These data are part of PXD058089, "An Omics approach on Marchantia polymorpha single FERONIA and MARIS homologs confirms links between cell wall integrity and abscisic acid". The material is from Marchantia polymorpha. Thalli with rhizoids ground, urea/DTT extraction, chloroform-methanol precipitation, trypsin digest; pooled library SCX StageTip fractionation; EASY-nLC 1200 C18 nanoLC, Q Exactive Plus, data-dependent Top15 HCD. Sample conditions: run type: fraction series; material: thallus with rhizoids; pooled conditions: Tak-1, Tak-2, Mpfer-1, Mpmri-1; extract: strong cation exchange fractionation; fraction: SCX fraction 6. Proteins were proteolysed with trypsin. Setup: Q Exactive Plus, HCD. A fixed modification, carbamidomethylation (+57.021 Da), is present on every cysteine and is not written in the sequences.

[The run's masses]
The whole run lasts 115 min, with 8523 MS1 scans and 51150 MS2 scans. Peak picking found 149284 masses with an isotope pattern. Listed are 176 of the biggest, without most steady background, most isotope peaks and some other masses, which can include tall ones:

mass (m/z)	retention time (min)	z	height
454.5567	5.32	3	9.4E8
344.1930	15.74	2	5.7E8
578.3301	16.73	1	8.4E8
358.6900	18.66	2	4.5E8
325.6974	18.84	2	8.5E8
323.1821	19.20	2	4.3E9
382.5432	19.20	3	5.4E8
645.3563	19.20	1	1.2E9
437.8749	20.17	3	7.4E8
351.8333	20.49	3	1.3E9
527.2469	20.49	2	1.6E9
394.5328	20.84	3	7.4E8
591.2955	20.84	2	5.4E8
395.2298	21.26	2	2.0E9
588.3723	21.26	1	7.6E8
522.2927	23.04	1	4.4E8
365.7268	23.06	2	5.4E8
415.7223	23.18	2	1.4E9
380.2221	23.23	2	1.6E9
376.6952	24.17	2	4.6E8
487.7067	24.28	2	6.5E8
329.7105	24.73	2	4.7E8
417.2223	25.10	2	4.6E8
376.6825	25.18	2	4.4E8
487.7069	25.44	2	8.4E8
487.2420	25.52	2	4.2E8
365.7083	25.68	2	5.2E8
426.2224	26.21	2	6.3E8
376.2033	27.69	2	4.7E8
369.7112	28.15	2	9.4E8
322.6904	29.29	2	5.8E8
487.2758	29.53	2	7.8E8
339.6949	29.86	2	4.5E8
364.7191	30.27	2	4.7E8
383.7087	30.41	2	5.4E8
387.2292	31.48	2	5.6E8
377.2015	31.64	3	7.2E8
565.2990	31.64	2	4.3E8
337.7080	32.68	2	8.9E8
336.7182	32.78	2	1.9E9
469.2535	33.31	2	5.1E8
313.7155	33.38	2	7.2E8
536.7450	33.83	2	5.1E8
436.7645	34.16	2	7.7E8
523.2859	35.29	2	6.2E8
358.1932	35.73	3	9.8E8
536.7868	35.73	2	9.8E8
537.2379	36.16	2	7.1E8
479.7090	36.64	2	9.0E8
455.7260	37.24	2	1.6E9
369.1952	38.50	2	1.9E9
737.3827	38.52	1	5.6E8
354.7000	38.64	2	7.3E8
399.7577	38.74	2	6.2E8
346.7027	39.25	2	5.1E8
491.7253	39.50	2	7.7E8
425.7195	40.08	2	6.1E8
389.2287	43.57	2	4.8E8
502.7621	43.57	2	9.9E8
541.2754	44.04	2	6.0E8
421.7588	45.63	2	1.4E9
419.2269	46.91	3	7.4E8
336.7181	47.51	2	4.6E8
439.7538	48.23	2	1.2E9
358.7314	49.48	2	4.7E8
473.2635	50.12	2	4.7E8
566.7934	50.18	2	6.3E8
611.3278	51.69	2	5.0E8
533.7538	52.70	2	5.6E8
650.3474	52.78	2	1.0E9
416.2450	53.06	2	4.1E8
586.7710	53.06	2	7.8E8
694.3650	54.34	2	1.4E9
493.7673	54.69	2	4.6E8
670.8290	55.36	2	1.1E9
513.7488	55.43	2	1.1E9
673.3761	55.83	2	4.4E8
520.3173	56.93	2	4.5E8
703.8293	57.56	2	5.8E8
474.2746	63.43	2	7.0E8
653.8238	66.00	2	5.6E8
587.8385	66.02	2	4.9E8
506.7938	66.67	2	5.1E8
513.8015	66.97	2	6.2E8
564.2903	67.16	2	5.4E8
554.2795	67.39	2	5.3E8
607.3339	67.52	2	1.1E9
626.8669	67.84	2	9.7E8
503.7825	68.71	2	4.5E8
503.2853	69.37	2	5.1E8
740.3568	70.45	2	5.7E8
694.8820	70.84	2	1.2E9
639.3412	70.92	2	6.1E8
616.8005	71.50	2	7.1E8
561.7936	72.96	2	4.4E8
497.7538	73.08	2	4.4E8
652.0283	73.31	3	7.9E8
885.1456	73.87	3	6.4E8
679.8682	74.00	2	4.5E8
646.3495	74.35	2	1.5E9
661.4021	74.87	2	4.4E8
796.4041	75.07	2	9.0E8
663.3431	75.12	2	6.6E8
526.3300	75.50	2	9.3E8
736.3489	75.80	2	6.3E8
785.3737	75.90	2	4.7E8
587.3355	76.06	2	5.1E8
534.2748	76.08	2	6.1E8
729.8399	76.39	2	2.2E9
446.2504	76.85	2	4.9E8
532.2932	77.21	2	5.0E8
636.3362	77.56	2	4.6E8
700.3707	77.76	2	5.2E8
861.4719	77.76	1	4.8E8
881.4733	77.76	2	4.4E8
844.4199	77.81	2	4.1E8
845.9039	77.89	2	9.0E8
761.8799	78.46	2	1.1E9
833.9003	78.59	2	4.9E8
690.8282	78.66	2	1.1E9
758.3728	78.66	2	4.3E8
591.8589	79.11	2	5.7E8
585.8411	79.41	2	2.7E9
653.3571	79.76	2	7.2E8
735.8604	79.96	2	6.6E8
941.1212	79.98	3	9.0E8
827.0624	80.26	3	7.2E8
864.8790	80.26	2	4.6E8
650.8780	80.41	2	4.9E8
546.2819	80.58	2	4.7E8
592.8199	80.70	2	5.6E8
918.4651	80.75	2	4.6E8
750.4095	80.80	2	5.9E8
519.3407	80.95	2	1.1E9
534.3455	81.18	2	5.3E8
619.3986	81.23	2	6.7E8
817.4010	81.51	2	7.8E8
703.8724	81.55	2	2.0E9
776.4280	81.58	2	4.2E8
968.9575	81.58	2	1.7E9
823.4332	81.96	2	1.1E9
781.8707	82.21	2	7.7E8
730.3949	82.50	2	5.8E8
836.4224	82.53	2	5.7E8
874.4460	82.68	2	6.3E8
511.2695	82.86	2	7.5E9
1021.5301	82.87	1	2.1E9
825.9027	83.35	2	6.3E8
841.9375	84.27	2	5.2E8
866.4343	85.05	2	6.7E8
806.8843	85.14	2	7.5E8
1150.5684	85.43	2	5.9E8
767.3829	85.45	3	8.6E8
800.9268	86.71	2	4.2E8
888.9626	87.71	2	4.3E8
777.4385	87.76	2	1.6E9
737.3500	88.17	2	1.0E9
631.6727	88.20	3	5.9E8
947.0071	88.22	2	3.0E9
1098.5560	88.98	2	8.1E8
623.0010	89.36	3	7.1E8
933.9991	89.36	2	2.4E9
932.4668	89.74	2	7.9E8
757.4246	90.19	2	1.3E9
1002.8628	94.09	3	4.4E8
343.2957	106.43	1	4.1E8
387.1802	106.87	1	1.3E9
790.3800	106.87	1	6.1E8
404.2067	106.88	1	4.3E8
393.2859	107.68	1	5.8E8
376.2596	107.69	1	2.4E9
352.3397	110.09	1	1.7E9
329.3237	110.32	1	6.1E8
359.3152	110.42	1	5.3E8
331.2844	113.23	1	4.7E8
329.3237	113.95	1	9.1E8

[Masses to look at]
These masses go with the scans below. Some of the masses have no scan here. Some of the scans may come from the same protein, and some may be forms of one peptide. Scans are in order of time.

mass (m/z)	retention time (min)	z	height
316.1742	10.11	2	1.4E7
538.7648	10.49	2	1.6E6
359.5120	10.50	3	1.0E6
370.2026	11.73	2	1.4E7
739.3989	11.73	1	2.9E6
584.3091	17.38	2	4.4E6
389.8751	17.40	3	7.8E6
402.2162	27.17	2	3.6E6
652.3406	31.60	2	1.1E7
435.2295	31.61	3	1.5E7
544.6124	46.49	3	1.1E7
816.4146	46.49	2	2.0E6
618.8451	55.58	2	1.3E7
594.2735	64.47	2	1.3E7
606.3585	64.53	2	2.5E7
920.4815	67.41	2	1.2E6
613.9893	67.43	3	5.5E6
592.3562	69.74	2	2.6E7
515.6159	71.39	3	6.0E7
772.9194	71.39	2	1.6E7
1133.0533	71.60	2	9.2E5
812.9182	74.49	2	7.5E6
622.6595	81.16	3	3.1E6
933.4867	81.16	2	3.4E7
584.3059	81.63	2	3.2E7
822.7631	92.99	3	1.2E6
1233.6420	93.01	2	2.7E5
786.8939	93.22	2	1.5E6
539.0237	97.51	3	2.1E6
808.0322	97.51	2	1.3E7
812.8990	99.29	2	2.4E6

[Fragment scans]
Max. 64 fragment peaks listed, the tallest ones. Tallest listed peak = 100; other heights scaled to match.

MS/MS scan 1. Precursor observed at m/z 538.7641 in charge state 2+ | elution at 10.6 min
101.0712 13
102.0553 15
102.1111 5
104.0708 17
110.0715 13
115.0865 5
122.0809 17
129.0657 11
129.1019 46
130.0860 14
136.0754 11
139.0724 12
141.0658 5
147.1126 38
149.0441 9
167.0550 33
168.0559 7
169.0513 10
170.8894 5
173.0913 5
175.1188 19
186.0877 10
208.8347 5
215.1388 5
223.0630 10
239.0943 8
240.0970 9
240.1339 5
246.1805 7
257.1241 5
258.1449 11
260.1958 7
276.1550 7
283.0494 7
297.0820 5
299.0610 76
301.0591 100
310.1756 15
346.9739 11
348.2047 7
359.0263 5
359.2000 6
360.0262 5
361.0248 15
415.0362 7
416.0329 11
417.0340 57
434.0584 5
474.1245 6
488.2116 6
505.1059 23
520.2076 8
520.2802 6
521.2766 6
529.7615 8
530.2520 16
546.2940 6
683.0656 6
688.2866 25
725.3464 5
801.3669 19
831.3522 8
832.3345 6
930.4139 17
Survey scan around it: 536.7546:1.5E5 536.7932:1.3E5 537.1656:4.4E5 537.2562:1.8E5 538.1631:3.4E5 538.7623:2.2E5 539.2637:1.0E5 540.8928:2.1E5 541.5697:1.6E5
Proposed sequence: TRDDAELEK [fairly confident]
Interpreted peaks: immonium E 102.0553; y1-H2O 129.1019; y1-NH3 130.0860; y1 147.1126; y2-H2O 258.1449; y2 276.1550; b4 488.2116; p-H2O^2+ 529.7615; p-NH3^2+ 530.2520; b6 688.2866; b7 801.3669; b8 930.4139

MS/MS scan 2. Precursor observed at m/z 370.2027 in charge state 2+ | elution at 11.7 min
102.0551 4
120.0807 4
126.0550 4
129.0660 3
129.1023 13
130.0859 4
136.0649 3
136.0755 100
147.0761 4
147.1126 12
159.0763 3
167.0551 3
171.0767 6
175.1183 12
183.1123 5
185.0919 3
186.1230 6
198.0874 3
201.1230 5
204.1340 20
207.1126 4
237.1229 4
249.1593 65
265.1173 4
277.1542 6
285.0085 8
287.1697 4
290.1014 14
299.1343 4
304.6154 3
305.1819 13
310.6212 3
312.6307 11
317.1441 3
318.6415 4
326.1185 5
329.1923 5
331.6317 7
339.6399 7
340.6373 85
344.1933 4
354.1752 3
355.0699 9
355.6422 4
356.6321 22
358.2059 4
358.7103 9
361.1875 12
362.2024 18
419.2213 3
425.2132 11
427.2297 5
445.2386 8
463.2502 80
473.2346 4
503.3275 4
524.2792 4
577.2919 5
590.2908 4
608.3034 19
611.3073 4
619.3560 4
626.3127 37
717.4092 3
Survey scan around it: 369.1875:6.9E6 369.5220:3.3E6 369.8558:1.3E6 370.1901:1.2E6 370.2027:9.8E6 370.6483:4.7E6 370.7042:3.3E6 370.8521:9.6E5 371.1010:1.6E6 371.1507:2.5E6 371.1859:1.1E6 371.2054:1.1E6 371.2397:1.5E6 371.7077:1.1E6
Proposed sequence: LYTGTGK [confident]
Interpreted peaks: y1-H2O 129.1023; y1-NH3 130.0859; immonium Y 136.0755; y1 147.1126; int(TG) 159.0763; y2-H2O 186.1230; y2 204.1340; int(YT-CO) 237.1229; a2 249.1593; int(YT) 265.1173; b2 277.1542; y3-H2O 287.1697; y3 305.1819; int(TGTG) 317.1441; y4-H2O 344.1933; y4 362.2024; y5-H2O 445.2386; y5 463.2502; y6-H2O 608.3034; y6 626.3127

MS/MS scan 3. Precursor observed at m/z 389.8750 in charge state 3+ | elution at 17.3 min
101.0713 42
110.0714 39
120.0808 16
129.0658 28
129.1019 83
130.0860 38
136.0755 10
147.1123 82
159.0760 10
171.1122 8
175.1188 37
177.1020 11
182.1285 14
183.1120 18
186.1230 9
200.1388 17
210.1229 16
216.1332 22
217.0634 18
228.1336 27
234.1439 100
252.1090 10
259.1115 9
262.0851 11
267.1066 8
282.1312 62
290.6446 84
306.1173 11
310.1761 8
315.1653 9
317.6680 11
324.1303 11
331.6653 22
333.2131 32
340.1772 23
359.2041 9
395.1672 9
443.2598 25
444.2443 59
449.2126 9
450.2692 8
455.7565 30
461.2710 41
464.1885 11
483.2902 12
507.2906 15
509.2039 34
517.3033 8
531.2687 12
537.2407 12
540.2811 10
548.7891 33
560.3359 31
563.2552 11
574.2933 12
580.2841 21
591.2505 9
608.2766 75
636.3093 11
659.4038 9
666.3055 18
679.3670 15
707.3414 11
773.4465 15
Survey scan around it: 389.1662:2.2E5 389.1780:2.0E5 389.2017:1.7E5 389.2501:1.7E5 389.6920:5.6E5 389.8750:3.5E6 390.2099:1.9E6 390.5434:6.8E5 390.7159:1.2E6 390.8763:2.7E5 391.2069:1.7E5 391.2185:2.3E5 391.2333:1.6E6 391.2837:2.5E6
Proposed sequence: AGEHNVVQVSK [confident]
Interpreted peaks: a2 101.0713; immonium H 110.0714; b2 129.0658; y1-H2O 129.1019; y1-NH3 130.0860; y1 147.1123; int(VQ-CO) 200.1388; y2-H2O 216.1332; int(VQ) 228.1336; y2 234.1439; int(HN) 252.1090; int(EH) 267.1066; int(GEH-H2O) 306.1173; int(QVS) 315.1653; int(GEH) 324.1303; y3 333.2131; b4 395.1672; y4-H2O 443.2598; y4-NH3 444.2443; y8^2+ 455.7565; y4 461.2710; b5 509.2039; y10-NH3^2+ 540.2811; y10^2+ 548.7891; y5 560.3359; a6 580.2841; b6-NH3 591.2505; b6 608.2766; y6 659.4038; b7 707.3414; y7 773.4465

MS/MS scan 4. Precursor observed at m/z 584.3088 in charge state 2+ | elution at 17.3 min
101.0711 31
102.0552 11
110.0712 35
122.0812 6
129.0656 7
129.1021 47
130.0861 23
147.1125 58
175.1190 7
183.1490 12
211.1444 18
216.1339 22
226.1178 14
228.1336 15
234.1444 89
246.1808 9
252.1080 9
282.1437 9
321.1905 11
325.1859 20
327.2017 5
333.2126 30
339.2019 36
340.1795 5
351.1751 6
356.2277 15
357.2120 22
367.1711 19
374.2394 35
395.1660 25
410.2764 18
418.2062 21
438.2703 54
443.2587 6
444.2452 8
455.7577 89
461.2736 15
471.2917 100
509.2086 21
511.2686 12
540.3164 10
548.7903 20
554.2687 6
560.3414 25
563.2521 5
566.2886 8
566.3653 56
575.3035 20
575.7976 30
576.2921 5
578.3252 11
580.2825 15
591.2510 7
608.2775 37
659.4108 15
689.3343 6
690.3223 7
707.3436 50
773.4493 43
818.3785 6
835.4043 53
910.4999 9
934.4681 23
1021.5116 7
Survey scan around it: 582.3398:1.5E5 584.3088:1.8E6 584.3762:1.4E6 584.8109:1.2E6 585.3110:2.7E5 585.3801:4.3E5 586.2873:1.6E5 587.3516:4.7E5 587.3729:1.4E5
The same neutral mass as scan 3, in a different charge state and at about the same time. Shared peaks include that scan's y2, y3, y4, y5, y6, y7, y8^2+ and y10^2+.
Proposed sequence: AGEHNVVQVSK [confident]
Interpreted peaks: a2 101.0711; immonium E 102.0552; immonium H 110.0712; b2 129.0656; y1-H2O 129.1021; y1-NH3 130.0861; y1 147.1125; y2-H2O 216.1339; int(VQ) 228.1336; y2 234.1444; int(HN) 252.1080; int(VVQ) 327.2017; y3 333.2126; int(HNV) 351.1751; a4 367.1711; b4 395.1660; b8^2+ 418.2062; y4-H2O 443.2587; y4-NH3 444.2452; y8^2+ 455.7577; y4 461.2736; b5 509.2086; y9-H2O^2+ 511.2686; y10^2+ 548.7903; y5 560.3414; p-H2O^2+ 575.3035; p-NH3^2+ 575.7976; a6 580.2825; b6-NH3 591.2510; b6 608.2775; y6 659.4108; b7-H2O 689.3343; b7-NH3 690.3223; b7 707.3436; y7 773.4493; b8-NH3 818.3785; b8 835.4043; y8 910.4999; b9 934.4681; b10 1021.5116

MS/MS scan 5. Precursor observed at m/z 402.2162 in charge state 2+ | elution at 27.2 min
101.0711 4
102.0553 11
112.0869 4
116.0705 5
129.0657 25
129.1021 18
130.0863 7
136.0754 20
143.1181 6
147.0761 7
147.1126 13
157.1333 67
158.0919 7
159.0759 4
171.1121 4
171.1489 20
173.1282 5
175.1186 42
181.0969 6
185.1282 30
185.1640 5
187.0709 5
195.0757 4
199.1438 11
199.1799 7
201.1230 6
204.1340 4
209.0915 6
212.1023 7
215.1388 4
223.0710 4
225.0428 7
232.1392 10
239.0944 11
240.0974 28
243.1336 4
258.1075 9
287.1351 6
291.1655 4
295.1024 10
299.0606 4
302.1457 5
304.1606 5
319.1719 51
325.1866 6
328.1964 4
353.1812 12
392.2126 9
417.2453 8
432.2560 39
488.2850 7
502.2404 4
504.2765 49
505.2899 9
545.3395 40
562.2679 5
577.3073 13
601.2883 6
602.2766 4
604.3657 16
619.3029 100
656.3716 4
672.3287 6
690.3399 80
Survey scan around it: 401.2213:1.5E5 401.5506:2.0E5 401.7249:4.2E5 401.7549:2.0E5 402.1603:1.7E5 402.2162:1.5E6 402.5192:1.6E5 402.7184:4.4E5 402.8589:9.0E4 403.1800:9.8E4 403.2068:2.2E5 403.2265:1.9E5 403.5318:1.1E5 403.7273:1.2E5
Proposed sequence: LADSLER [confident]
Interpreted peaks: immonium E 102.0553; immonium R-NH3 112.0869; a2 157.1333; y1-NH3 158.0919; int(AD-CO) 159.0759; int(SL-CO) 173.1282; y1 175.1186; b2 185.1282; int(AD) 187.0709; int(SL) 201.1230; int(LE-CO) 215.1388; int(LE) 243.1336; y2-NH3 287.1351; y2 304.1606; y3 417.2453; y4 504.2765; y5-H2O 601.2883; y5-NH3 602.2766; y5 619.3029; y6-H2O 672.3287; y6 690.3399

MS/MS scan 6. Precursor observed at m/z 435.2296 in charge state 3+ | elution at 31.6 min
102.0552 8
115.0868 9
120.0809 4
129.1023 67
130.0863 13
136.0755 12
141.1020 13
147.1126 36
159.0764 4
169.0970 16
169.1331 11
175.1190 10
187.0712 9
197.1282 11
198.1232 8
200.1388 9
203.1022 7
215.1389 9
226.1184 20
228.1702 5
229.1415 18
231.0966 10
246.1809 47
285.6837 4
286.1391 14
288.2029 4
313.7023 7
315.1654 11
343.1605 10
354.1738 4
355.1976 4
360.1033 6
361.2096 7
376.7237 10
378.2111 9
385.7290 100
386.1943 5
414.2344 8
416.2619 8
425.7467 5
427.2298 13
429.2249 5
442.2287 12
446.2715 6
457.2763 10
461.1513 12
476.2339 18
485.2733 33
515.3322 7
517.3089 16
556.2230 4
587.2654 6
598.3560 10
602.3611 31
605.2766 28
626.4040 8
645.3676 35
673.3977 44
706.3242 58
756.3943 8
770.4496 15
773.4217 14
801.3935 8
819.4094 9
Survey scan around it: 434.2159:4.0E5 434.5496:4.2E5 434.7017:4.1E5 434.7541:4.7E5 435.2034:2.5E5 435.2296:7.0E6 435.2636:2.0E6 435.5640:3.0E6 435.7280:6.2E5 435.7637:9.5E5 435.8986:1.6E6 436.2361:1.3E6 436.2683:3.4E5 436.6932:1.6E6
Proposed sequence: AKDAVLTEDDVK [confident]
Interpreted peaks: immonium E 102.0552; y1-H2O 129.1023; y1-NH3 130.0863; y1 147.1126; b2 200.1388; y2-H2O 228.1702; y2 246.1809; int(DAV) 286.1391; b3 315.1654; int(EDD) 360.1033; y3 361.2096; int(KDAV) 414.2344; p-H2O^3+ 429.2249; a5 457.2763; int(TEDD) 461.1513; y4 476.2339; b5 485.2733; y5-H2O 587.2654; b6 598.3560; y5 605.2766; y6 706.3242; y7-H2O 801.3935; y7 819.4094

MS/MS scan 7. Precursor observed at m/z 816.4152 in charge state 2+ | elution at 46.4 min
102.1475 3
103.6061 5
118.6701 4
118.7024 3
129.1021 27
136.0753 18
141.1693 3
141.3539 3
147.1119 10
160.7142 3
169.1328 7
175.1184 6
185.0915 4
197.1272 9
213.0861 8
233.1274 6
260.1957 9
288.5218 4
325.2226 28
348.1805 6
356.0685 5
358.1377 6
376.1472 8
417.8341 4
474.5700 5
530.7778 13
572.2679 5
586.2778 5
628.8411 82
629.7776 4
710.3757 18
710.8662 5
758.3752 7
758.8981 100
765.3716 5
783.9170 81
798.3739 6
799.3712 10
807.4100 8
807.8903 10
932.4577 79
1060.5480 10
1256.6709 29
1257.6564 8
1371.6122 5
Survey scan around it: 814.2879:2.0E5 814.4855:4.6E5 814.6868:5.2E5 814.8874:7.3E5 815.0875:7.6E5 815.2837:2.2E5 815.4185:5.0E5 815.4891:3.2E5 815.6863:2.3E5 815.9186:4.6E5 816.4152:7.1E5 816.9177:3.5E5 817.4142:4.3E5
Proposed sequence: DPYPVKPGSCGTVVR [fairly confident]
Interpreted peaks: immonium Y 136.0753; int(PV-CO) 169.1328; y1 175.1184; a2 185.0915; int(PV) 197.1272; b2 213.0861; int(PVK) 325.2226; b3-H2O 358.1377; b3 376.1472; y10^2+ 530.7778; b5 572.2679; y12^2+ 628.8411; y13^2+ 710.3757; y14^2+ 758.8981; p-H2O^2+ 807.4100; p-NH3^2+ 807.8903; y9 932.4577; y10 1060.5480; y12 1256.6709

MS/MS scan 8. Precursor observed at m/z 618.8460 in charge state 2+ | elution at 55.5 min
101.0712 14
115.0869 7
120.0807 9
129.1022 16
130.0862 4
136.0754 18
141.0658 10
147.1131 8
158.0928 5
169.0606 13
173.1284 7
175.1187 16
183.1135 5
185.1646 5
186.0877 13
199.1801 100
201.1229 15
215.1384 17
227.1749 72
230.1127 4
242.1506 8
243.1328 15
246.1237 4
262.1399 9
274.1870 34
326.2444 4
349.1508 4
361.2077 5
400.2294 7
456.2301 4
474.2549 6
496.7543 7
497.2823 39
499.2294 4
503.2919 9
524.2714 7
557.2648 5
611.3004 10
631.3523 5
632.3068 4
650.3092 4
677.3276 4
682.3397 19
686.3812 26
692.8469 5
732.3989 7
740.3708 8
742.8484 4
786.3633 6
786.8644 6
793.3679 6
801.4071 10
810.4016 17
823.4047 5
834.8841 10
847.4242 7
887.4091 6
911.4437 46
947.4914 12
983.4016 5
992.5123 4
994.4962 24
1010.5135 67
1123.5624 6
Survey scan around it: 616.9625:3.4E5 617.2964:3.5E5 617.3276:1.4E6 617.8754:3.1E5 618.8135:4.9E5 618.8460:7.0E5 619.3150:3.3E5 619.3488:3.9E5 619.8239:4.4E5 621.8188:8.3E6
Proposed sequence: LIVTQASYVDK [confident]
Interpreted peaks: immonium Q 101.0712; y1-H2O 129.1022; y1-NH3 130.0862; immonium Y 136.0754; y1 147.1131; int(VT-CO) 173.1284; int(VT-H2O) 183.1135; a2 199.1801; int(VT) 201.1229; b2 227.1749; int(TQ) 230.1127; y2 262.1399; b3 326.2444; y3 361.2077; y8^2+ 456.2301; y9-H2O^2+ 496.7543; y4 524.2714; y5 611.3004; y6 682.3397; y7-NH3 793.3679; y7 810.4016; y8 911.4437; y9-H2O 992.5123; y9 1010.5135

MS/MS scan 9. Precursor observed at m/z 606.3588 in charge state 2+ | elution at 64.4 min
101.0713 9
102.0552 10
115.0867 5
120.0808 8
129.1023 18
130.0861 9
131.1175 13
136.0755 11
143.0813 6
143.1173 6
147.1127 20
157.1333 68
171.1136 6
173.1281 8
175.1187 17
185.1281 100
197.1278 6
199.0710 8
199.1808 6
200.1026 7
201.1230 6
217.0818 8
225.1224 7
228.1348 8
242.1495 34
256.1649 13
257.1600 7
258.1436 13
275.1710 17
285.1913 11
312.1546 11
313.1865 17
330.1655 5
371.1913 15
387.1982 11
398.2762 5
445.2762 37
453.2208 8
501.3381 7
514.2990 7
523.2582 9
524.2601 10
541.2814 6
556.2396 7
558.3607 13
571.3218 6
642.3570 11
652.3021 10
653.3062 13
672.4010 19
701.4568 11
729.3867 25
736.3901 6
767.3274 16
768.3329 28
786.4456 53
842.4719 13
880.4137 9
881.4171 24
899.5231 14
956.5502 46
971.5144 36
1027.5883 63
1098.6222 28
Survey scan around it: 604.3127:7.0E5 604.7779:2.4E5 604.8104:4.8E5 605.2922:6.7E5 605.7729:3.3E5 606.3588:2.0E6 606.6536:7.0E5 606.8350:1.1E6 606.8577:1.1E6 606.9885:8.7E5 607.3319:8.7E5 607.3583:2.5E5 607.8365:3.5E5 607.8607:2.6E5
Proposed sequence: IAAGLNNLGIQK [confident]
Interpreted peaks: immonium Q 101.0713; int(AA-CO) 115.0867; y1-H2O 129.1023; y1-NH3 130.0861; int(AA) 143.0813; int(GL-CO) 143.1173; y1 147.1127; a2 157.1333; int(GL) 171.1136; b2 185.1281; int(AAG) 200.1026; int(LN) 228.1348; int(IQ) 242.1495; b3 256.1649; y2-H2O 257.1600; y2-NH3 258.1436; y2 275.1710; a4 285.1913; b4 313.1865; y4 445.2762; y10^2+ 514.2990; y5 558.3607; y6 672.4010; y7 786.4456; y8 899.5231; y9 956.5502; y10 1027.5883; y11 1098.6222

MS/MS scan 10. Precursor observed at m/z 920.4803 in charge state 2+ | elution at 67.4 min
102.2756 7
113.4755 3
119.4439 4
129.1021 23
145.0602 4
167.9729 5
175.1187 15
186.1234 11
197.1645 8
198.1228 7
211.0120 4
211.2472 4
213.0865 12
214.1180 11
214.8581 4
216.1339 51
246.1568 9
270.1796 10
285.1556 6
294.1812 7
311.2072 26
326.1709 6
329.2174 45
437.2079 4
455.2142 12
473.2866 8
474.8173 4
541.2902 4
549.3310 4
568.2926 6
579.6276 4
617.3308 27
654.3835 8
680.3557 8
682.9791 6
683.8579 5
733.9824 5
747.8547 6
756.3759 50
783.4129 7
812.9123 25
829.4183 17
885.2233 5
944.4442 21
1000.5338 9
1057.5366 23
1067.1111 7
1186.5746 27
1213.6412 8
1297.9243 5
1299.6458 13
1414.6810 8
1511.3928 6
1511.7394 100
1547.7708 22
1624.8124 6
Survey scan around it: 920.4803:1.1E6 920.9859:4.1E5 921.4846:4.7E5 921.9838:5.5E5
Proposed sequence: SKLPDIEIDNNQNLAR [confident]
Interpreted peaks: y1 175.1187; b2-H2O 198.1228; int(PD) 213.0865; b2 216.1339; y2 246.1568; b3-H2O 311.2072; int(LPD) 326.1709; b3 329.2174; int(PDIE) 455.2142; y4 473.2866; b5 541.2902; int(PDIEI) 568.2926; b6 654.3835; y13-NH3^2+ 747.8547; y13^2+ 756.3759; b7 783.4129; y14^2+ 812.9123; y7 829.4183; y8 944.4442; y9 1057.5366; y10 1186.5746; y11 1299.6458; y12 1414.6810; y13 1511.7394; y14 1624.8124

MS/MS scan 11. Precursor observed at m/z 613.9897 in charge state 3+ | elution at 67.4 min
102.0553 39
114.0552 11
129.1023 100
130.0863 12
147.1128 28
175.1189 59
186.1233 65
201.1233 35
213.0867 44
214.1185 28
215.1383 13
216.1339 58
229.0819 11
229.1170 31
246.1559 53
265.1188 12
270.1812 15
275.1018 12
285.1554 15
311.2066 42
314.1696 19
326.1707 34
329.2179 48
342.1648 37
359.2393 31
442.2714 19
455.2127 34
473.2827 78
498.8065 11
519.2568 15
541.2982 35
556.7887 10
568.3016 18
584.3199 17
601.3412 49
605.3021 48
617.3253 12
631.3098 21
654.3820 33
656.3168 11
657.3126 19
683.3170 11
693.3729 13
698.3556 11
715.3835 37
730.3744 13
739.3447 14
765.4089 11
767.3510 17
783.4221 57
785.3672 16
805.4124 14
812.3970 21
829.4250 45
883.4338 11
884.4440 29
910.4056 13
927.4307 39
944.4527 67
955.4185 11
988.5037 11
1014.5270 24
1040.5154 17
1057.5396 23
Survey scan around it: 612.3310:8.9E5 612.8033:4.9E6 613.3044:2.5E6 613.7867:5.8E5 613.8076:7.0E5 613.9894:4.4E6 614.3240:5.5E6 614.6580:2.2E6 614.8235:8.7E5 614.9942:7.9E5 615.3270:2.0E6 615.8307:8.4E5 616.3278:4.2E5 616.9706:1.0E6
The same neutral mass as scan 10, at another charge and at about the same time. Shared peaks include scan 10's b6, b7, y1, y2, y4, y7, y8 and y9.
Proposed sequence: SKLPDIEIDNNQNLAR [confident]
Interpreted peaks: immonium E 102.0553; y1 175.1189; int(DI-CO) 201.1233; int(PD) 213.0867; b2 216.1339; int(DI) 229.1170; y2 246.1559; b3-H2O 311.2066; int(LPD) 326.1707; b3 329.2179; y3 359.2393; int(PDIE) 455.2127; y4 473.2827; b5 541.2982; y5-NH3 584.3199; y5 601.3412; b6 654.3820; y6-NH3 698.3556; y6 715.3835; b7-H2O 765.4089; b7 783.4221; y7-NH3 812.3970; y7 829.4250; y8-NH3 927.4307; y8 944.4527; y9-NH3 1040.5154; y9 1057.5396

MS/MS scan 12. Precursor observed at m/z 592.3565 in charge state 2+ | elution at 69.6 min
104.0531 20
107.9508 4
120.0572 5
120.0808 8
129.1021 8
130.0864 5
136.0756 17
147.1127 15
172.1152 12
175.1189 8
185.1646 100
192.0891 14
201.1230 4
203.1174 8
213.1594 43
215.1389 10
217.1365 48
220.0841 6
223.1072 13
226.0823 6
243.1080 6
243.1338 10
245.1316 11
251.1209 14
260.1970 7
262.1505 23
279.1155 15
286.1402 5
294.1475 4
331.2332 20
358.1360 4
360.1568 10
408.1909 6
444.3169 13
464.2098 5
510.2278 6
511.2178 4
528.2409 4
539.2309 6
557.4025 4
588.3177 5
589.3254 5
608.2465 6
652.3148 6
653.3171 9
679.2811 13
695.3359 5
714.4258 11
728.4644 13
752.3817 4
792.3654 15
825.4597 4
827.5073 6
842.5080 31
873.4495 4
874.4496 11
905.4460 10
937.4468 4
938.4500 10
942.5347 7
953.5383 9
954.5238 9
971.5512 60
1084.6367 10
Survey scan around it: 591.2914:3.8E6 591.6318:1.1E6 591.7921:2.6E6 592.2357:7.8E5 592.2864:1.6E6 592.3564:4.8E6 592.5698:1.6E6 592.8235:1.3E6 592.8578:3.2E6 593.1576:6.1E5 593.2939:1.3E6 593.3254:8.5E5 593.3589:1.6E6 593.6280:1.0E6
Proposed sequence: VLENGNIIALK [confident]
Interpreted peaks: y1-H2O 129.1021; y1-NH3 130.0864; y1 147.1127; a2 185.1646; b2 213.1594; int(LE-CO) 215.1389; int(LE) 243.1338; y2 260.1970; y3 331.2332; y4 444.3169; y5 557.4025; y7 728.4644; y8 842.5080; y9-H2O 953.5383; y9-NH3 954.5238; y9 971.5512; y10 1084.6367
Probable second peptide in the scan: FMIIACADSR, charge 2, m/z 592.28; its peaks: y1 175.1189; y2 262.1505; b2 279.1155; y5 608.2465; y6 679.2811; y7 792.3654; y8 905.4460

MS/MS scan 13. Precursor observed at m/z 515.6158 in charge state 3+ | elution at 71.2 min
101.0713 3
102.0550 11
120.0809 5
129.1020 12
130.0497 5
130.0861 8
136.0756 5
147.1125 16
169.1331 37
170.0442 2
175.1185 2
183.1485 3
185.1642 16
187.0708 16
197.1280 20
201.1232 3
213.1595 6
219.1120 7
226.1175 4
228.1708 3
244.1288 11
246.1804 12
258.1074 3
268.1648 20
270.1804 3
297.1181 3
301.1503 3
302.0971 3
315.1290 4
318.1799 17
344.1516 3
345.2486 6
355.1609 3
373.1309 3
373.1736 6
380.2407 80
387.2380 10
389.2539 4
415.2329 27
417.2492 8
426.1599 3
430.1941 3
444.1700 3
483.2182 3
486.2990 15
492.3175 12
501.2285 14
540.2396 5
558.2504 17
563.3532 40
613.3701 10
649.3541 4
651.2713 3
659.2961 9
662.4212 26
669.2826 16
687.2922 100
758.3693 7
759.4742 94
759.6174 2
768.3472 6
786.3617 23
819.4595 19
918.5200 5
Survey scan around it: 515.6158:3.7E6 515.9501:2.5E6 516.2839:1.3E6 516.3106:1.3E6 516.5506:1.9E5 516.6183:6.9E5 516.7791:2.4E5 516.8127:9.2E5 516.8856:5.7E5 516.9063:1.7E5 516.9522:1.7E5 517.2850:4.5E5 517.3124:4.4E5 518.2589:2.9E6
Proposed sequence: KDEGAGEVPVAFVVK [confident]
Interpreted peaks: immonium E 102.0550; immonium F 120.0809; y1-H2O 129.1020; y1-NH3 130.0861; y1 147.1125; int(VP-CO) 169.1331; int(EG) 187.0708; int(VP) 197.1280; int(AF) 219.1120; b2-H2O 226.1175; y2-H2O 228.1708; b2 244.1288; y2 246.1804; int(EGA) 258.1074; int(PVA) 268.1648; int(DEG) 302.0971; int(EGAG) 315.1290; int(VAF) 318.1799; b7^2+ 344.1516; y3 345.2486; b3-H2O 355.1609; b3 373.1736; y7^2+ 380.2407; int(PVAF) 415.2329; int(VAFV) 417.2492; b4 430.1941; b5-H2O 483.2182; y4 492.3175; b5 501.2285; b6-H2O 540.2396; b6 558.2504; y5 563.3532; int(PVAFVV) 613.3701; a7 659.2961; y6 662.4212; b7-H2O 669.2826; b7 687.2922; a8 758.3693; y7 759.4742; b8-H2O 768.3472; b8 786.3617

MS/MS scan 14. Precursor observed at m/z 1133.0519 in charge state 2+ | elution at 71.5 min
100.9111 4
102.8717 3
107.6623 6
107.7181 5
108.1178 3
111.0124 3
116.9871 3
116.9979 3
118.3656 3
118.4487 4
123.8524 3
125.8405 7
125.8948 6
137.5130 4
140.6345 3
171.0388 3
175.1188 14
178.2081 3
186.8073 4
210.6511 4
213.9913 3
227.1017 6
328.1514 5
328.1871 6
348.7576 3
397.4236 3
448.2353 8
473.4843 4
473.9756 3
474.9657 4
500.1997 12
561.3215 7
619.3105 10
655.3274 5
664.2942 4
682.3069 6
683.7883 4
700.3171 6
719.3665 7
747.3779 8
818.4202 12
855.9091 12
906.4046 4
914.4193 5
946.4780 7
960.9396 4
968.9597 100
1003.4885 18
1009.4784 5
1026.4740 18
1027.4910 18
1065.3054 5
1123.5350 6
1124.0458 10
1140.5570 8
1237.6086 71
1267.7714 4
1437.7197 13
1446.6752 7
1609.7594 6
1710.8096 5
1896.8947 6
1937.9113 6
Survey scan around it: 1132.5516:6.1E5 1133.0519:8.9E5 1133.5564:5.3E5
Proposed sequence: IVDPETGDSLPHGQAGEICIR selected as M+1 [confident]
Interpreted peaks: y1 175.1188; int(PE) 227.1017; int(PET) 328.1514; b3 328.1871; y3 448.2353; int(PETGD) 500.1997; y4 561.3215; y11^2+ 619.3105; b6 655.3274; y13^2+ 719.3665; y6 747.3779; y7 818.4202; y16^2+ 855.9091; b9 914.4193; y8 946.4780; y18^2+ 968.9597; y9 1003.4885; b10-H2O 1009.4784; y19^2+ 1026.4740; b10 1027.4910; p-H2O^2+ 1123.5350; p-NH3^2+ 1124.0458; y10 1140.5570; y11 1237.6086; y13 1437.7197; b14 1446.6752; y15 1609.7594; y16 1710.8096

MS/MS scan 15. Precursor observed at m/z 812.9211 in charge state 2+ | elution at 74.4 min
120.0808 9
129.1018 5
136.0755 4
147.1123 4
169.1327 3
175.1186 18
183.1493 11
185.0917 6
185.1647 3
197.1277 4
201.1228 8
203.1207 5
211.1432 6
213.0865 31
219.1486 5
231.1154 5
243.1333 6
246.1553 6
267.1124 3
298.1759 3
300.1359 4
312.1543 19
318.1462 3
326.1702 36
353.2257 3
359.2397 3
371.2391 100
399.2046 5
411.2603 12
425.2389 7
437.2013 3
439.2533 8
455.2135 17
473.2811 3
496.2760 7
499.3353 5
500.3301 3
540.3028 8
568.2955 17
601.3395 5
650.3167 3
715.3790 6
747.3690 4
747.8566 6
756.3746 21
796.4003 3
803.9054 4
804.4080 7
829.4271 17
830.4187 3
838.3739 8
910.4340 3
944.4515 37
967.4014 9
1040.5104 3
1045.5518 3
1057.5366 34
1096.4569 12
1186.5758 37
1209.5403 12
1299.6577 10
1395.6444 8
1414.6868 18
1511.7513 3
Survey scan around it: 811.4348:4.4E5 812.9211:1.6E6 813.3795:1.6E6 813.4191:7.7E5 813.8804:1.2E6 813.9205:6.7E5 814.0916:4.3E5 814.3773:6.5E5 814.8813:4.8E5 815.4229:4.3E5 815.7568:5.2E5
Against scan 10, the neutral mass is about 215.12 Da lighter. The peaks in common include scan 10's y7, y8, y9, y10, y11, y12, y13 and y13^2+. Moved by the same mass: scan 10's b5 to 326.1702 (b3 here), b6 to 439.2533 (b4 here), b7 to 568.2955 (b5 here).
Proposed sequence: LPDIEIDNNQNLAR [confident]
Interpreted peaks: y1 175.1186; a2 183.1493; int(PD-CO) 185.0917; b2 211.1432; int(PD) 213.0865; int(IE) 243.1333; y2 246.1553; a3 298.1759; b3 326.1702; y3 359.2397; a4 411.2603; b4 439.2533; int(PDIE) 455.2135; y4 473.2811; a5 540.3028; b5 568.2955; y5 601.3395; y6 715.3790; y13-H2O^2+ 747.3690; y13-NH3^2+ 747.8566; y13^2+ 756.3746; b7 796.4003; p-H2O^2+ 803.9054; p-NH3^2+ 804.4080; y7 829.4271; y8 944.4515; y9-NH3 1040.5104; y9 1057.5366; y10 1186.5758; y11 1299.6577; y12 1414.6868; y13 1511.7513
Probable second peptide in the scan: MVSVLEEGMSASTER, charge 2, m/z 813.38; its peaks: b2 231.1154; b3 318.1462; y8 838.3739; y10 1096.4569; y11 1209.5403; y13 1395.6444

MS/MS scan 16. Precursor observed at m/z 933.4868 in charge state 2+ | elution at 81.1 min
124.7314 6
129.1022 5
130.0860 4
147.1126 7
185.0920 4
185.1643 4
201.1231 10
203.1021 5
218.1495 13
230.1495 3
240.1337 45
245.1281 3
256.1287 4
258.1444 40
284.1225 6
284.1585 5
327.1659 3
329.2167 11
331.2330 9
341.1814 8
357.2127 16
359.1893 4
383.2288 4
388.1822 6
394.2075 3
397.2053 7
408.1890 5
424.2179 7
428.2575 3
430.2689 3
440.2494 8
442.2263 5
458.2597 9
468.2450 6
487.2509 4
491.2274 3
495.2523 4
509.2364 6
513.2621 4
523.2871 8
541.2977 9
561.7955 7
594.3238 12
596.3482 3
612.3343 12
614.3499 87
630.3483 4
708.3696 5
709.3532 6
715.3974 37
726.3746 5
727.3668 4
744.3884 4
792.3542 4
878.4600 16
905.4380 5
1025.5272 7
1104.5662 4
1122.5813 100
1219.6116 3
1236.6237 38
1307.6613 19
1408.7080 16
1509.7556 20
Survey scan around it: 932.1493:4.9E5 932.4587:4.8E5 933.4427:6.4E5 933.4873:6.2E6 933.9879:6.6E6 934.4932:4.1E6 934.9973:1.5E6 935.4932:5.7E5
Proposed sequence: GSIVTTANPFYTPGEIAK [confident]
Interpreted peaks: y1-H2O 129.1022; y1-NH3 130.0860; y1 147.1126; int(TT-H2O) 185.0920; y2-NH3 201.1231; int(TT) 203.1021; y2 218.1495; a3 230.1495; b3-H2O 240.1337; int(PF) 245.1281; int(TPG) 256.1287; b3 258.1444; int(PGE) 284.1225; a4 329.2167; y3 331.2330; b4 357.2127; int(TTAN) 388.1822; int(PGEI) 397.2053; int(PFY) 408.1890; b5-H2O 440.2494; b5 458.2597; int(PGEIA) 468.2450; int(PFYT) 509.2364; b6-H2O 541.2977; y10^2+ 561.7955; b7-H2O 612.3343; y6 614.3499; b7 630.3483; y7 715.3974; b8-H2O 726.3746; b8-NH3 727.3668; b8 744.3884; y8 878.4600; y9 1025.5272; y10-H2O 1104.5662; y10 1122.5813; y11 1236.6237; y12 1307.6613; y13 1408.7080; y14 1509.7556

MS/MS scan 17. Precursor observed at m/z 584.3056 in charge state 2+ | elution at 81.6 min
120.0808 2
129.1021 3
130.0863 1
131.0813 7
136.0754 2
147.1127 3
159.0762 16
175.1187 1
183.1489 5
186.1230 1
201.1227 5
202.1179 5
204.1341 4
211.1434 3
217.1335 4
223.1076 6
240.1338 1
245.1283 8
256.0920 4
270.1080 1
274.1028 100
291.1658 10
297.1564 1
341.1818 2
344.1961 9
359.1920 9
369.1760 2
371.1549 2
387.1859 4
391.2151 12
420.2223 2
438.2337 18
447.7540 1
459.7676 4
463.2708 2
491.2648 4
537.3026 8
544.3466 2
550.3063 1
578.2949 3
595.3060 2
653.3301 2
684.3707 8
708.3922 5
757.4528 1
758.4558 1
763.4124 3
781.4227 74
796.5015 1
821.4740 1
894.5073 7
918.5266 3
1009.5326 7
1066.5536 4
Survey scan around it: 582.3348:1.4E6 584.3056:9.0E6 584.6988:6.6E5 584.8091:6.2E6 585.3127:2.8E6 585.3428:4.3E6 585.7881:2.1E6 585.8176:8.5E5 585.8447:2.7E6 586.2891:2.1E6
Proposed sequence: TGDLPFVFSGK [confident]
Interpreted peaks: immonium F 120.0808; y1-H2O 129.1021; y1-NH3 130.0863; a2 131.0813; y1 147.1127; b2 159.0762; int(LP-CO) 183.1489; y2-H2O 186.1230; y2 204.1341; int(LP) 211.1434; int(PF-CO) 217.1335; int(PF) 245.1283; b3-H2O 256.0920; b3 274.1028; y3 291.1658; int(PFV) 344.1961; a4 359.1920; b4-H2O 369.1760; b4 387.1859; y7^2+ 391.2151; y4-H2O 420.2223; y4 438.2337; y8^2+ 447.7540; int(PFVF) 491.2648; y5 537.3026; int(PFVFS) 578.2949; y6 684.3707; y7-H2O 763.4124; y7 781.4227; y8 894.5073; y9 1009.5326; y10 1066.5536

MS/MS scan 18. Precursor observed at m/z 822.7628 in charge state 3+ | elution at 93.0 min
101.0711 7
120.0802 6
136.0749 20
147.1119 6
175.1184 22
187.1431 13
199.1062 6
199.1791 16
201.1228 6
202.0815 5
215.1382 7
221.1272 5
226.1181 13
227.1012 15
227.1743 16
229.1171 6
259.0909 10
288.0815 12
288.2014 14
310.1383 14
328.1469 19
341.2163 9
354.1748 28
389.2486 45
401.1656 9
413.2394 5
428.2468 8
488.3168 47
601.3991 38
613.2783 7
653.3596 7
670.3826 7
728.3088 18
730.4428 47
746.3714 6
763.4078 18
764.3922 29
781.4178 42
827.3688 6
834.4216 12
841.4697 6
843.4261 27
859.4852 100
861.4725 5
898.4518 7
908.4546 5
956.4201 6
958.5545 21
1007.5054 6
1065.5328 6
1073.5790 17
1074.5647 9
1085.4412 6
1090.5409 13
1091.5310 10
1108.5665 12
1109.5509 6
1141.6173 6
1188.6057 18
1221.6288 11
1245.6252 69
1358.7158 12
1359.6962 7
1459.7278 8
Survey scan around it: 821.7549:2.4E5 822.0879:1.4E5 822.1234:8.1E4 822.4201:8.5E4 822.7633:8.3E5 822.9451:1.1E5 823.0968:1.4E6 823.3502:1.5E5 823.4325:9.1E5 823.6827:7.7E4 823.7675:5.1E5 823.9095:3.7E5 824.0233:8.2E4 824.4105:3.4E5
Proposed sequence: LLNSPQQPETIGDDVEEIVTLR [confident]
Interpreted peaks: immonium Q 101.0711; y1 175.1184; int(TI-CO) 187.1431; int(PE-CO) 199.1062; a2 199.1791; int(VT) 201.1228; int(NS) 202.0815; int(TI) 215.1382; int(PQ) 226.1181; int(PE) 227.1012; b2 227.1743; int(VE) 229.1171; int(EE) 259.0909; int(GDD) 288.0815; y2 288.2014; int(PET-H2O) 310.1383; int(PET) 328.1469; b3 341.2163; int(PQQ) 354.1748; y3 389.2486; int(IGDD) 401.1656; b4 428.2468; y4 488.3168; y5 601.3991; int(PETIGD) 613.2783; b6 653.3596; y6 730.4428; b7-H2O 763.4078; b7-NH3 764.3922; b7 781.4178; y15-H2O^2+ 834.4216; y7-H2O 841.4697; y15^2+ 843.4261; y7 859.4852; y16-H2O^2+ 898.4518; y8 958.5545; b9 1007.5054; y9 1073.5790; b10-H2O 1090.5409; b10-NH3 1091.5310; b10 1108.5665; y10 1188.6057; y11 1245.6252; y12 1358.7158

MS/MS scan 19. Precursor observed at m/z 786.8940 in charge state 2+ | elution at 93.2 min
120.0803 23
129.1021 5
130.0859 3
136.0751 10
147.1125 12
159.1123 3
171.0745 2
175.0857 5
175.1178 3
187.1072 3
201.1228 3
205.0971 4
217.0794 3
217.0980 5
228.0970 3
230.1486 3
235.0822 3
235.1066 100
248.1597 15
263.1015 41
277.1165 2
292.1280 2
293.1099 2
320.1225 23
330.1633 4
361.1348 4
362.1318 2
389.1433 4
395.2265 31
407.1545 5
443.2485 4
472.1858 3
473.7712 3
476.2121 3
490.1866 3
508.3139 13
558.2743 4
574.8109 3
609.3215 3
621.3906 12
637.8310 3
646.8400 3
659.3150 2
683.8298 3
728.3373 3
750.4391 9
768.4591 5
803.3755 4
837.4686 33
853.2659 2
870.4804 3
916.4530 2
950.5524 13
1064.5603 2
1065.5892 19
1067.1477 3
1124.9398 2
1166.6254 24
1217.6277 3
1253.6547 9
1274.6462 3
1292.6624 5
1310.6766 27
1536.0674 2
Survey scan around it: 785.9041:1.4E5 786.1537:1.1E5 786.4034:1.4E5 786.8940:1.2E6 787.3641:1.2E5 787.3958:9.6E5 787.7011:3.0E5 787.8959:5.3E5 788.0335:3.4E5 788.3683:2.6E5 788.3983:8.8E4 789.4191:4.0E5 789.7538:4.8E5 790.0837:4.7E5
Proposed sequence: DFGSTDLSELIFTK [confident]
Interpreted peaks: immonium F 120.0803; y1-H2O 129.1021; y1-NH3 130.0859; y1 147.1125; int(LS) 201.1228; int(FG) 205.0971; int(TD) 217.0794; y2-H2O 230.1486; a2 235.1066; y2 248.1597; b2 263.1015; a3 292.1280; b3 320.1225; int(TDL) 330.1633; int(GSTD) 361.1348; b4-H2O 389.1433; y3 395.2265; b4 407.1545; int(LSEL) 443.2485; b5-H2O 490.1866; y4 508.3139; y10-H2O^2+ 574.8109; y5 621.3906; y12-H2O^2+ 646.8400; y6 750.4391; y7 837.4686; y8 950.5524; y10 1166.6254; y11 1253.6547; y12-H2O 1292.6624; y12 1310.6766

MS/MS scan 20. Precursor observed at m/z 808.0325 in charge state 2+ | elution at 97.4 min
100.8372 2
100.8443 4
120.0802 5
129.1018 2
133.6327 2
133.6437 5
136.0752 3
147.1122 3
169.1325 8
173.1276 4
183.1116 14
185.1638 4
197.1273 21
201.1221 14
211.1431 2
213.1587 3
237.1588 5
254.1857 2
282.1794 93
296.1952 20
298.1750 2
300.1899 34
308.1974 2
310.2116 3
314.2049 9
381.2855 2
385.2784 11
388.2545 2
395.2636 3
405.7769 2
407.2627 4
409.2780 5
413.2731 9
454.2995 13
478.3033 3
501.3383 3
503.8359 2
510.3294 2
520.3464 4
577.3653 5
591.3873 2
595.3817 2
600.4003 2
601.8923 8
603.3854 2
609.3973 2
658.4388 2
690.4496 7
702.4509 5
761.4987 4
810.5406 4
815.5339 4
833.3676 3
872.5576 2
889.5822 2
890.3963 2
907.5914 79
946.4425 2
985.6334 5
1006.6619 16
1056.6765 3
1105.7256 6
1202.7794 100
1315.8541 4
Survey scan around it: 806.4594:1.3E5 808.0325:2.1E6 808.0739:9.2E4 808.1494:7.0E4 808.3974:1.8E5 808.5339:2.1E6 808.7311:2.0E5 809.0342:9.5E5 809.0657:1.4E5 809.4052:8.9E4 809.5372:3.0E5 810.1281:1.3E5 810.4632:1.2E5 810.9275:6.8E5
Proposed sequence: VTVLPVVPPIVLGIAK [confident]
Interpreted peaks: y1-H2O 129.1018; y1 147.1122; int(PV-CO) 169.1325; a2 173.1276; b2-H2O 183.1116; int(VL-CO) 185.1638; int(PV) 197.1273; b2 201.1221; int(LP) 211.1431; int(VL) 213.1587; b3-H2O 282.1794; int(PVV) 296.1952; b3 300.1899; int(PPI) 308.1974; int(VLP) 310.2116; y3-NH3 314.2049; a4 385.2784; y4 388.2545; b4-H2O 395.2636; y8^2+ 405.7769; int(VPPI) 407.2627; int(VLPV) 409.2780; b4 413.2731; y9^2+ 454.2995; y5 501.3383; y10^2+ 503.8359; b5 510.3294; int(PPIVL) 520.3464; int(PPIVLG) 577.3653; b6-H2O 591.3873; y6 600.4003; y12^2+ 601.8923; int(PVVPPI) 603.3854; b6 609.3973; y13^2+ 658.4388; b7-H2O 690.4496; y8 810.5406; y9 907.5914; y10 1006.6619; y11 1105.7256; y12 1202.7794; y13 1315.8541

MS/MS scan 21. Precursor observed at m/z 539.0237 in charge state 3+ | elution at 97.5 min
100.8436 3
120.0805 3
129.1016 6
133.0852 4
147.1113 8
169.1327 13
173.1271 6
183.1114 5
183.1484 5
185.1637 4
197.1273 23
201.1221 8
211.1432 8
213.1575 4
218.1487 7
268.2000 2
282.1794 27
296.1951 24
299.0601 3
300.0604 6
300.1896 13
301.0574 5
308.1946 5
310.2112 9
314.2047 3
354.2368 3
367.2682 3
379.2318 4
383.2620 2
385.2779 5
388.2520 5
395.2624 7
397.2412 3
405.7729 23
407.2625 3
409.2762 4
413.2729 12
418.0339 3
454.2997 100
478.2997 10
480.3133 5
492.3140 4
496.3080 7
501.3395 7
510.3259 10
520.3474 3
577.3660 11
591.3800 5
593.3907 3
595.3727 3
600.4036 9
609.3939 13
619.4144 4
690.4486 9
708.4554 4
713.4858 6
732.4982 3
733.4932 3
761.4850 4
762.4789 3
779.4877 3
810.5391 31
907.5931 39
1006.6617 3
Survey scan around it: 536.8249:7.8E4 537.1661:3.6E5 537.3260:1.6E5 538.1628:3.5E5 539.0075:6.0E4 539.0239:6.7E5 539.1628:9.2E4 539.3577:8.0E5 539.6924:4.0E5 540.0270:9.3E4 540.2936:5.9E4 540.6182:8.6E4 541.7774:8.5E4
Same neutral mass as scan 20, in a different charge state and at about the same time. The peaks in common include scan 20's y4, y5, y6, y8, y8^2+, y9, y9^2+ and y10.
Proposed sequence: VTVLPVVPPIVLGIAK [confident]
Interpreted peaks: y1-H2O 129.1016; y1 147.1113; int(PV-CO) 169.1327; a2 173.1271; b2-H2O 183.1114; int(LP-CO) 183.1484; int(VL-CO) 185.1637; int(PV) 197.1273; b2 201.1221; int(LP) 211.1432; int(VL) 213.1575; y2 218.1487; b3-H2O 282.1794; int(PVV) 296.1951; b3 300.1896; int(PPI) 308.1946; int(VLP) 310.2112; y3-NH3 314.2047; int(IVLG) 383.2620; a4 385.2779; y4 388.2520; b4-H2O 395.2624; y8^2+ 405.7729; int(VPPI) 407.2625; int(VLPV) 409.2762; b4 413.2729; y9^2+ 454.2997; int(PIVLG) 480.3133; b5-H2O 492.3140; y5 501.3395; b5 510.3259; int(PPIVL) 520.3474; int(PPIVLG) 577.3660; b6-H2O 591.3800; y6 600.4036; b6 609.3939; b7-H2O 690.4486; b7 708.4554; y7 713.4858; y8 810.5391; y9 907.5931; y10 1006.6617

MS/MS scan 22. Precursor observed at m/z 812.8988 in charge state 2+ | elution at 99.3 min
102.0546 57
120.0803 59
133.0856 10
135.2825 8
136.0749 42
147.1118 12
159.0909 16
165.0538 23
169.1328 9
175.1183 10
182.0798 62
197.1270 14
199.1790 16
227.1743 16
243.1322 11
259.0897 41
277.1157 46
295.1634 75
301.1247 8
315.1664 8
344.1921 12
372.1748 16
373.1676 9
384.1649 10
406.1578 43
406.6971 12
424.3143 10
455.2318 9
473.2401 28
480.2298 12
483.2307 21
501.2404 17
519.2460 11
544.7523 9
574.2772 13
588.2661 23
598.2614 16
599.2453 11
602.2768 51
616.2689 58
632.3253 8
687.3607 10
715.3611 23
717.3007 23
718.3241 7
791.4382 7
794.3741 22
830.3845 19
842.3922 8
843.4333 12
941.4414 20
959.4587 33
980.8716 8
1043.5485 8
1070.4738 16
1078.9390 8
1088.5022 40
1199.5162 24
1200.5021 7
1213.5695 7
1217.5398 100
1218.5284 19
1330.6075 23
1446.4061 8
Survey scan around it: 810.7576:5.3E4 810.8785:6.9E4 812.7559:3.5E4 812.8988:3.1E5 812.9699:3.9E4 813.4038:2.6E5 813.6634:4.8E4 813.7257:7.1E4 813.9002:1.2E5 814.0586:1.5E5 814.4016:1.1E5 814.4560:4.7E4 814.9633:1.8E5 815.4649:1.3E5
Proposed sequence: WGGTVDPVFEELLY [confident]
Interpreted peaks: immonium E 102.0546; immonium F 120.0803; immonium Y 136.0749; immonium W 159.0909; int(PV-CO) 169.1328; y1 182.0798; int(PV) 197.1270; int(LL-CO) 199.1790; int(LL) 227.1743; int(EL) 243.1322; int(EE) 259.0897; int(FE) 277.1157; y2 295.1634; b3 301.1247; int(GGTV) 315.1664; int(PVF) 344.1921; int(EEL) 372.1748; int(GTVD) 373.1676; b4-H2O 384.1649; int(FEE) 406.1578; int(PVFE) 473.2401; b5-H2O 483.2307; b5 501.2404; b6-H2O 598.2614; int(PVFEE) 602.2768; b6 616.2689; int(PVFEEL) 715.3611; b8-H2O 794.3741; b9-H2O 941.4414; b9 959.4587; b10-H2O 1070.4738; b10 1088.5022; b11-H2O 1199.5162; b11 1217.5398; b12 1330.6075

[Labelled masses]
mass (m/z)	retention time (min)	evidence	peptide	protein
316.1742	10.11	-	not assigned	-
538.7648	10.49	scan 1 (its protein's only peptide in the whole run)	TRDDAELEK	BUD13 homolog (A0AAF6BWB2) (rests on one peptide)
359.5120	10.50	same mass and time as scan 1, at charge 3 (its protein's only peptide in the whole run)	TRDDAELEK	BUD13 homolog (A0AAF6BWB2) (rests on one peptide)
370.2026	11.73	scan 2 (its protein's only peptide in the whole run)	LYTGTGK	Uncharacterized protein (A0AAF6AZ37) (rests on one peptide)
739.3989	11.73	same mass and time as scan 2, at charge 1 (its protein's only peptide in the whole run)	LYTGTGK	Uncharacterized protein (A0AAF6AZ37) (rests on one peptide)
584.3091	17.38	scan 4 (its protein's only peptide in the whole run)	AGEHNVVQVSK	Phytocyanin domain-containing protein (A0AAF6B0U7) (rests on one peptide)
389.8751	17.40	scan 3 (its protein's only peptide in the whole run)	AGEHNVVQVSK	Phytocyanin domain-containing protein (A0AAF6B0U7) (rests on one peptide)
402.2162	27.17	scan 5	LADSLER	Uncharacterized protein (A0A176WCB6)
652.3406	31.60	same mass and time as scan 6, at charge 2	AKDAVLTEDDVK	4-coumarate--CoA ligase (A0A176VST6)
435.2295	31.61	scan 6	AKDAVLTEDDVK	4-coumarate--CoA ligase (A0A176VST6)
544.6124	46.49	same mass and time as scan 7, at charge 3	DPYPVKPGSCGTVVR	4-coumarate--CoA ligase (A0A176VST6)
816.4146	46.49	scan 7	DPYPVKPGSCGTVVR	4-coumarate--CoA ligase (A0A176VST6)
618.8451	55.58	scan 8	LIVTQASYVDK	4-coumarate--CoA ligase (A0A176VST6)
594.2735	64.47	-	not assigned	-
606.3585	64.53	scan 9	IAAGLNNLGIQK	4-coumarate--CoA ligase (A0A176VST6)
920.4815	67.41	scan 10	SKLPDIEIDNNQNLAR	4-coumarate--CoA ligase (A0A176VST6)
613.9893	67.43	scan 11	SKLPDIEIDNNQNLAR	4-coumarate--CoA ligase (A0A176VST6)
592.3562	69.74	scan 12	VLENGNIIALK	glutamate--cysteine ligase (A0A176VUC1)
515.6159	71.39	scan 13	KDEGAGEVPVAFVVK	4-coumarate--CoA ligase (A0A176VST6)
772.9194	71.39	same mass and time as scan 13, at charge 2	KDEGAGEVPVAFVVK	4-coumarate--CoA ligase (A0A176VST6)
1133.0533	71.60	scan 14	IVDPETGDSLPHGQAGEICIR selected as M+1	4-coumarate--CoA ligase (A0A176VST6)
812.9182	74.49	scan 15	LPDIEIDNNQNLAR	4-coumarate--CoA ligase (A0A176VST6)
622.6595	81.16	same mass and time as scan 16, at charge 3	GSIVTTANPFYTPGEIAK	4-coumarate--CoA ligase (A0A176VST6)
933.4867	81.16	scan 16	GSIVTTANPFYTPGEIAK	4-coumarate--CoA ligase (A0A176VST6)
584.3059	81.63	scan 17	TGDLPFVFSGK	glutamate--cysteine ligase (A0A176VUC1)
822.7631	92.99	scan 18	LLNSPQQPETIGDDVEEIVTLR	Uncharacterized protein (A0A176WCB6)
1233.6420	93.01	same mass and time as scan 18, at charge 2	LLNSPQQPETIGDDVEEIVTLR	Uncharacterized protein (A0A176WCB6)
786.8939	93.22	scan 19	DFGSTDLSELIFTK	Uncharacterized protein (A0A176WCB6)
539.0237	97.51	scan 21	VTVLPVVPPIVLGIAK	4-coumarate--CoA ligase (A0A176VST6)
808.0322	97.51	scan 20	VTVLPVVPPIVLGIAK	4-coumarate--CoA ligase (A0A176VST6)
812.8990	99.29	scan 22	WGGTVDPVFEELLY	glutamate--cysteine ligase (A0A176VUC1)

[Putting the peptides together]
- Scans 5, 18 and 19: 3 peptides of Uncharacterized protein (AXG93_402s1420, A0A176WCB6). These scans cover residues 510-531, 1026-1032 and 1240-1253 of its 1322 residues.
- Scans 6, 7, 8, 9, 10, 11, 13, 14, 15, 16, 20 and 21: 10 peptides of 4-coumarate--CoA ligase (AXG93_1953s1040, A0A176VST6). These scans cover residues 31-46, 82-93, 118-135, 144-154, 288-303, 364-378, 384-404 and 484-510 of its 549 residues.
- Scans 12, 17 and 22: 3 peptides of glutamate--cysteine ligase (AXG93_285s1330, A0A176VUC1). These scans cover residues 159-169, 323-333 and 520-533 of its 533 residues.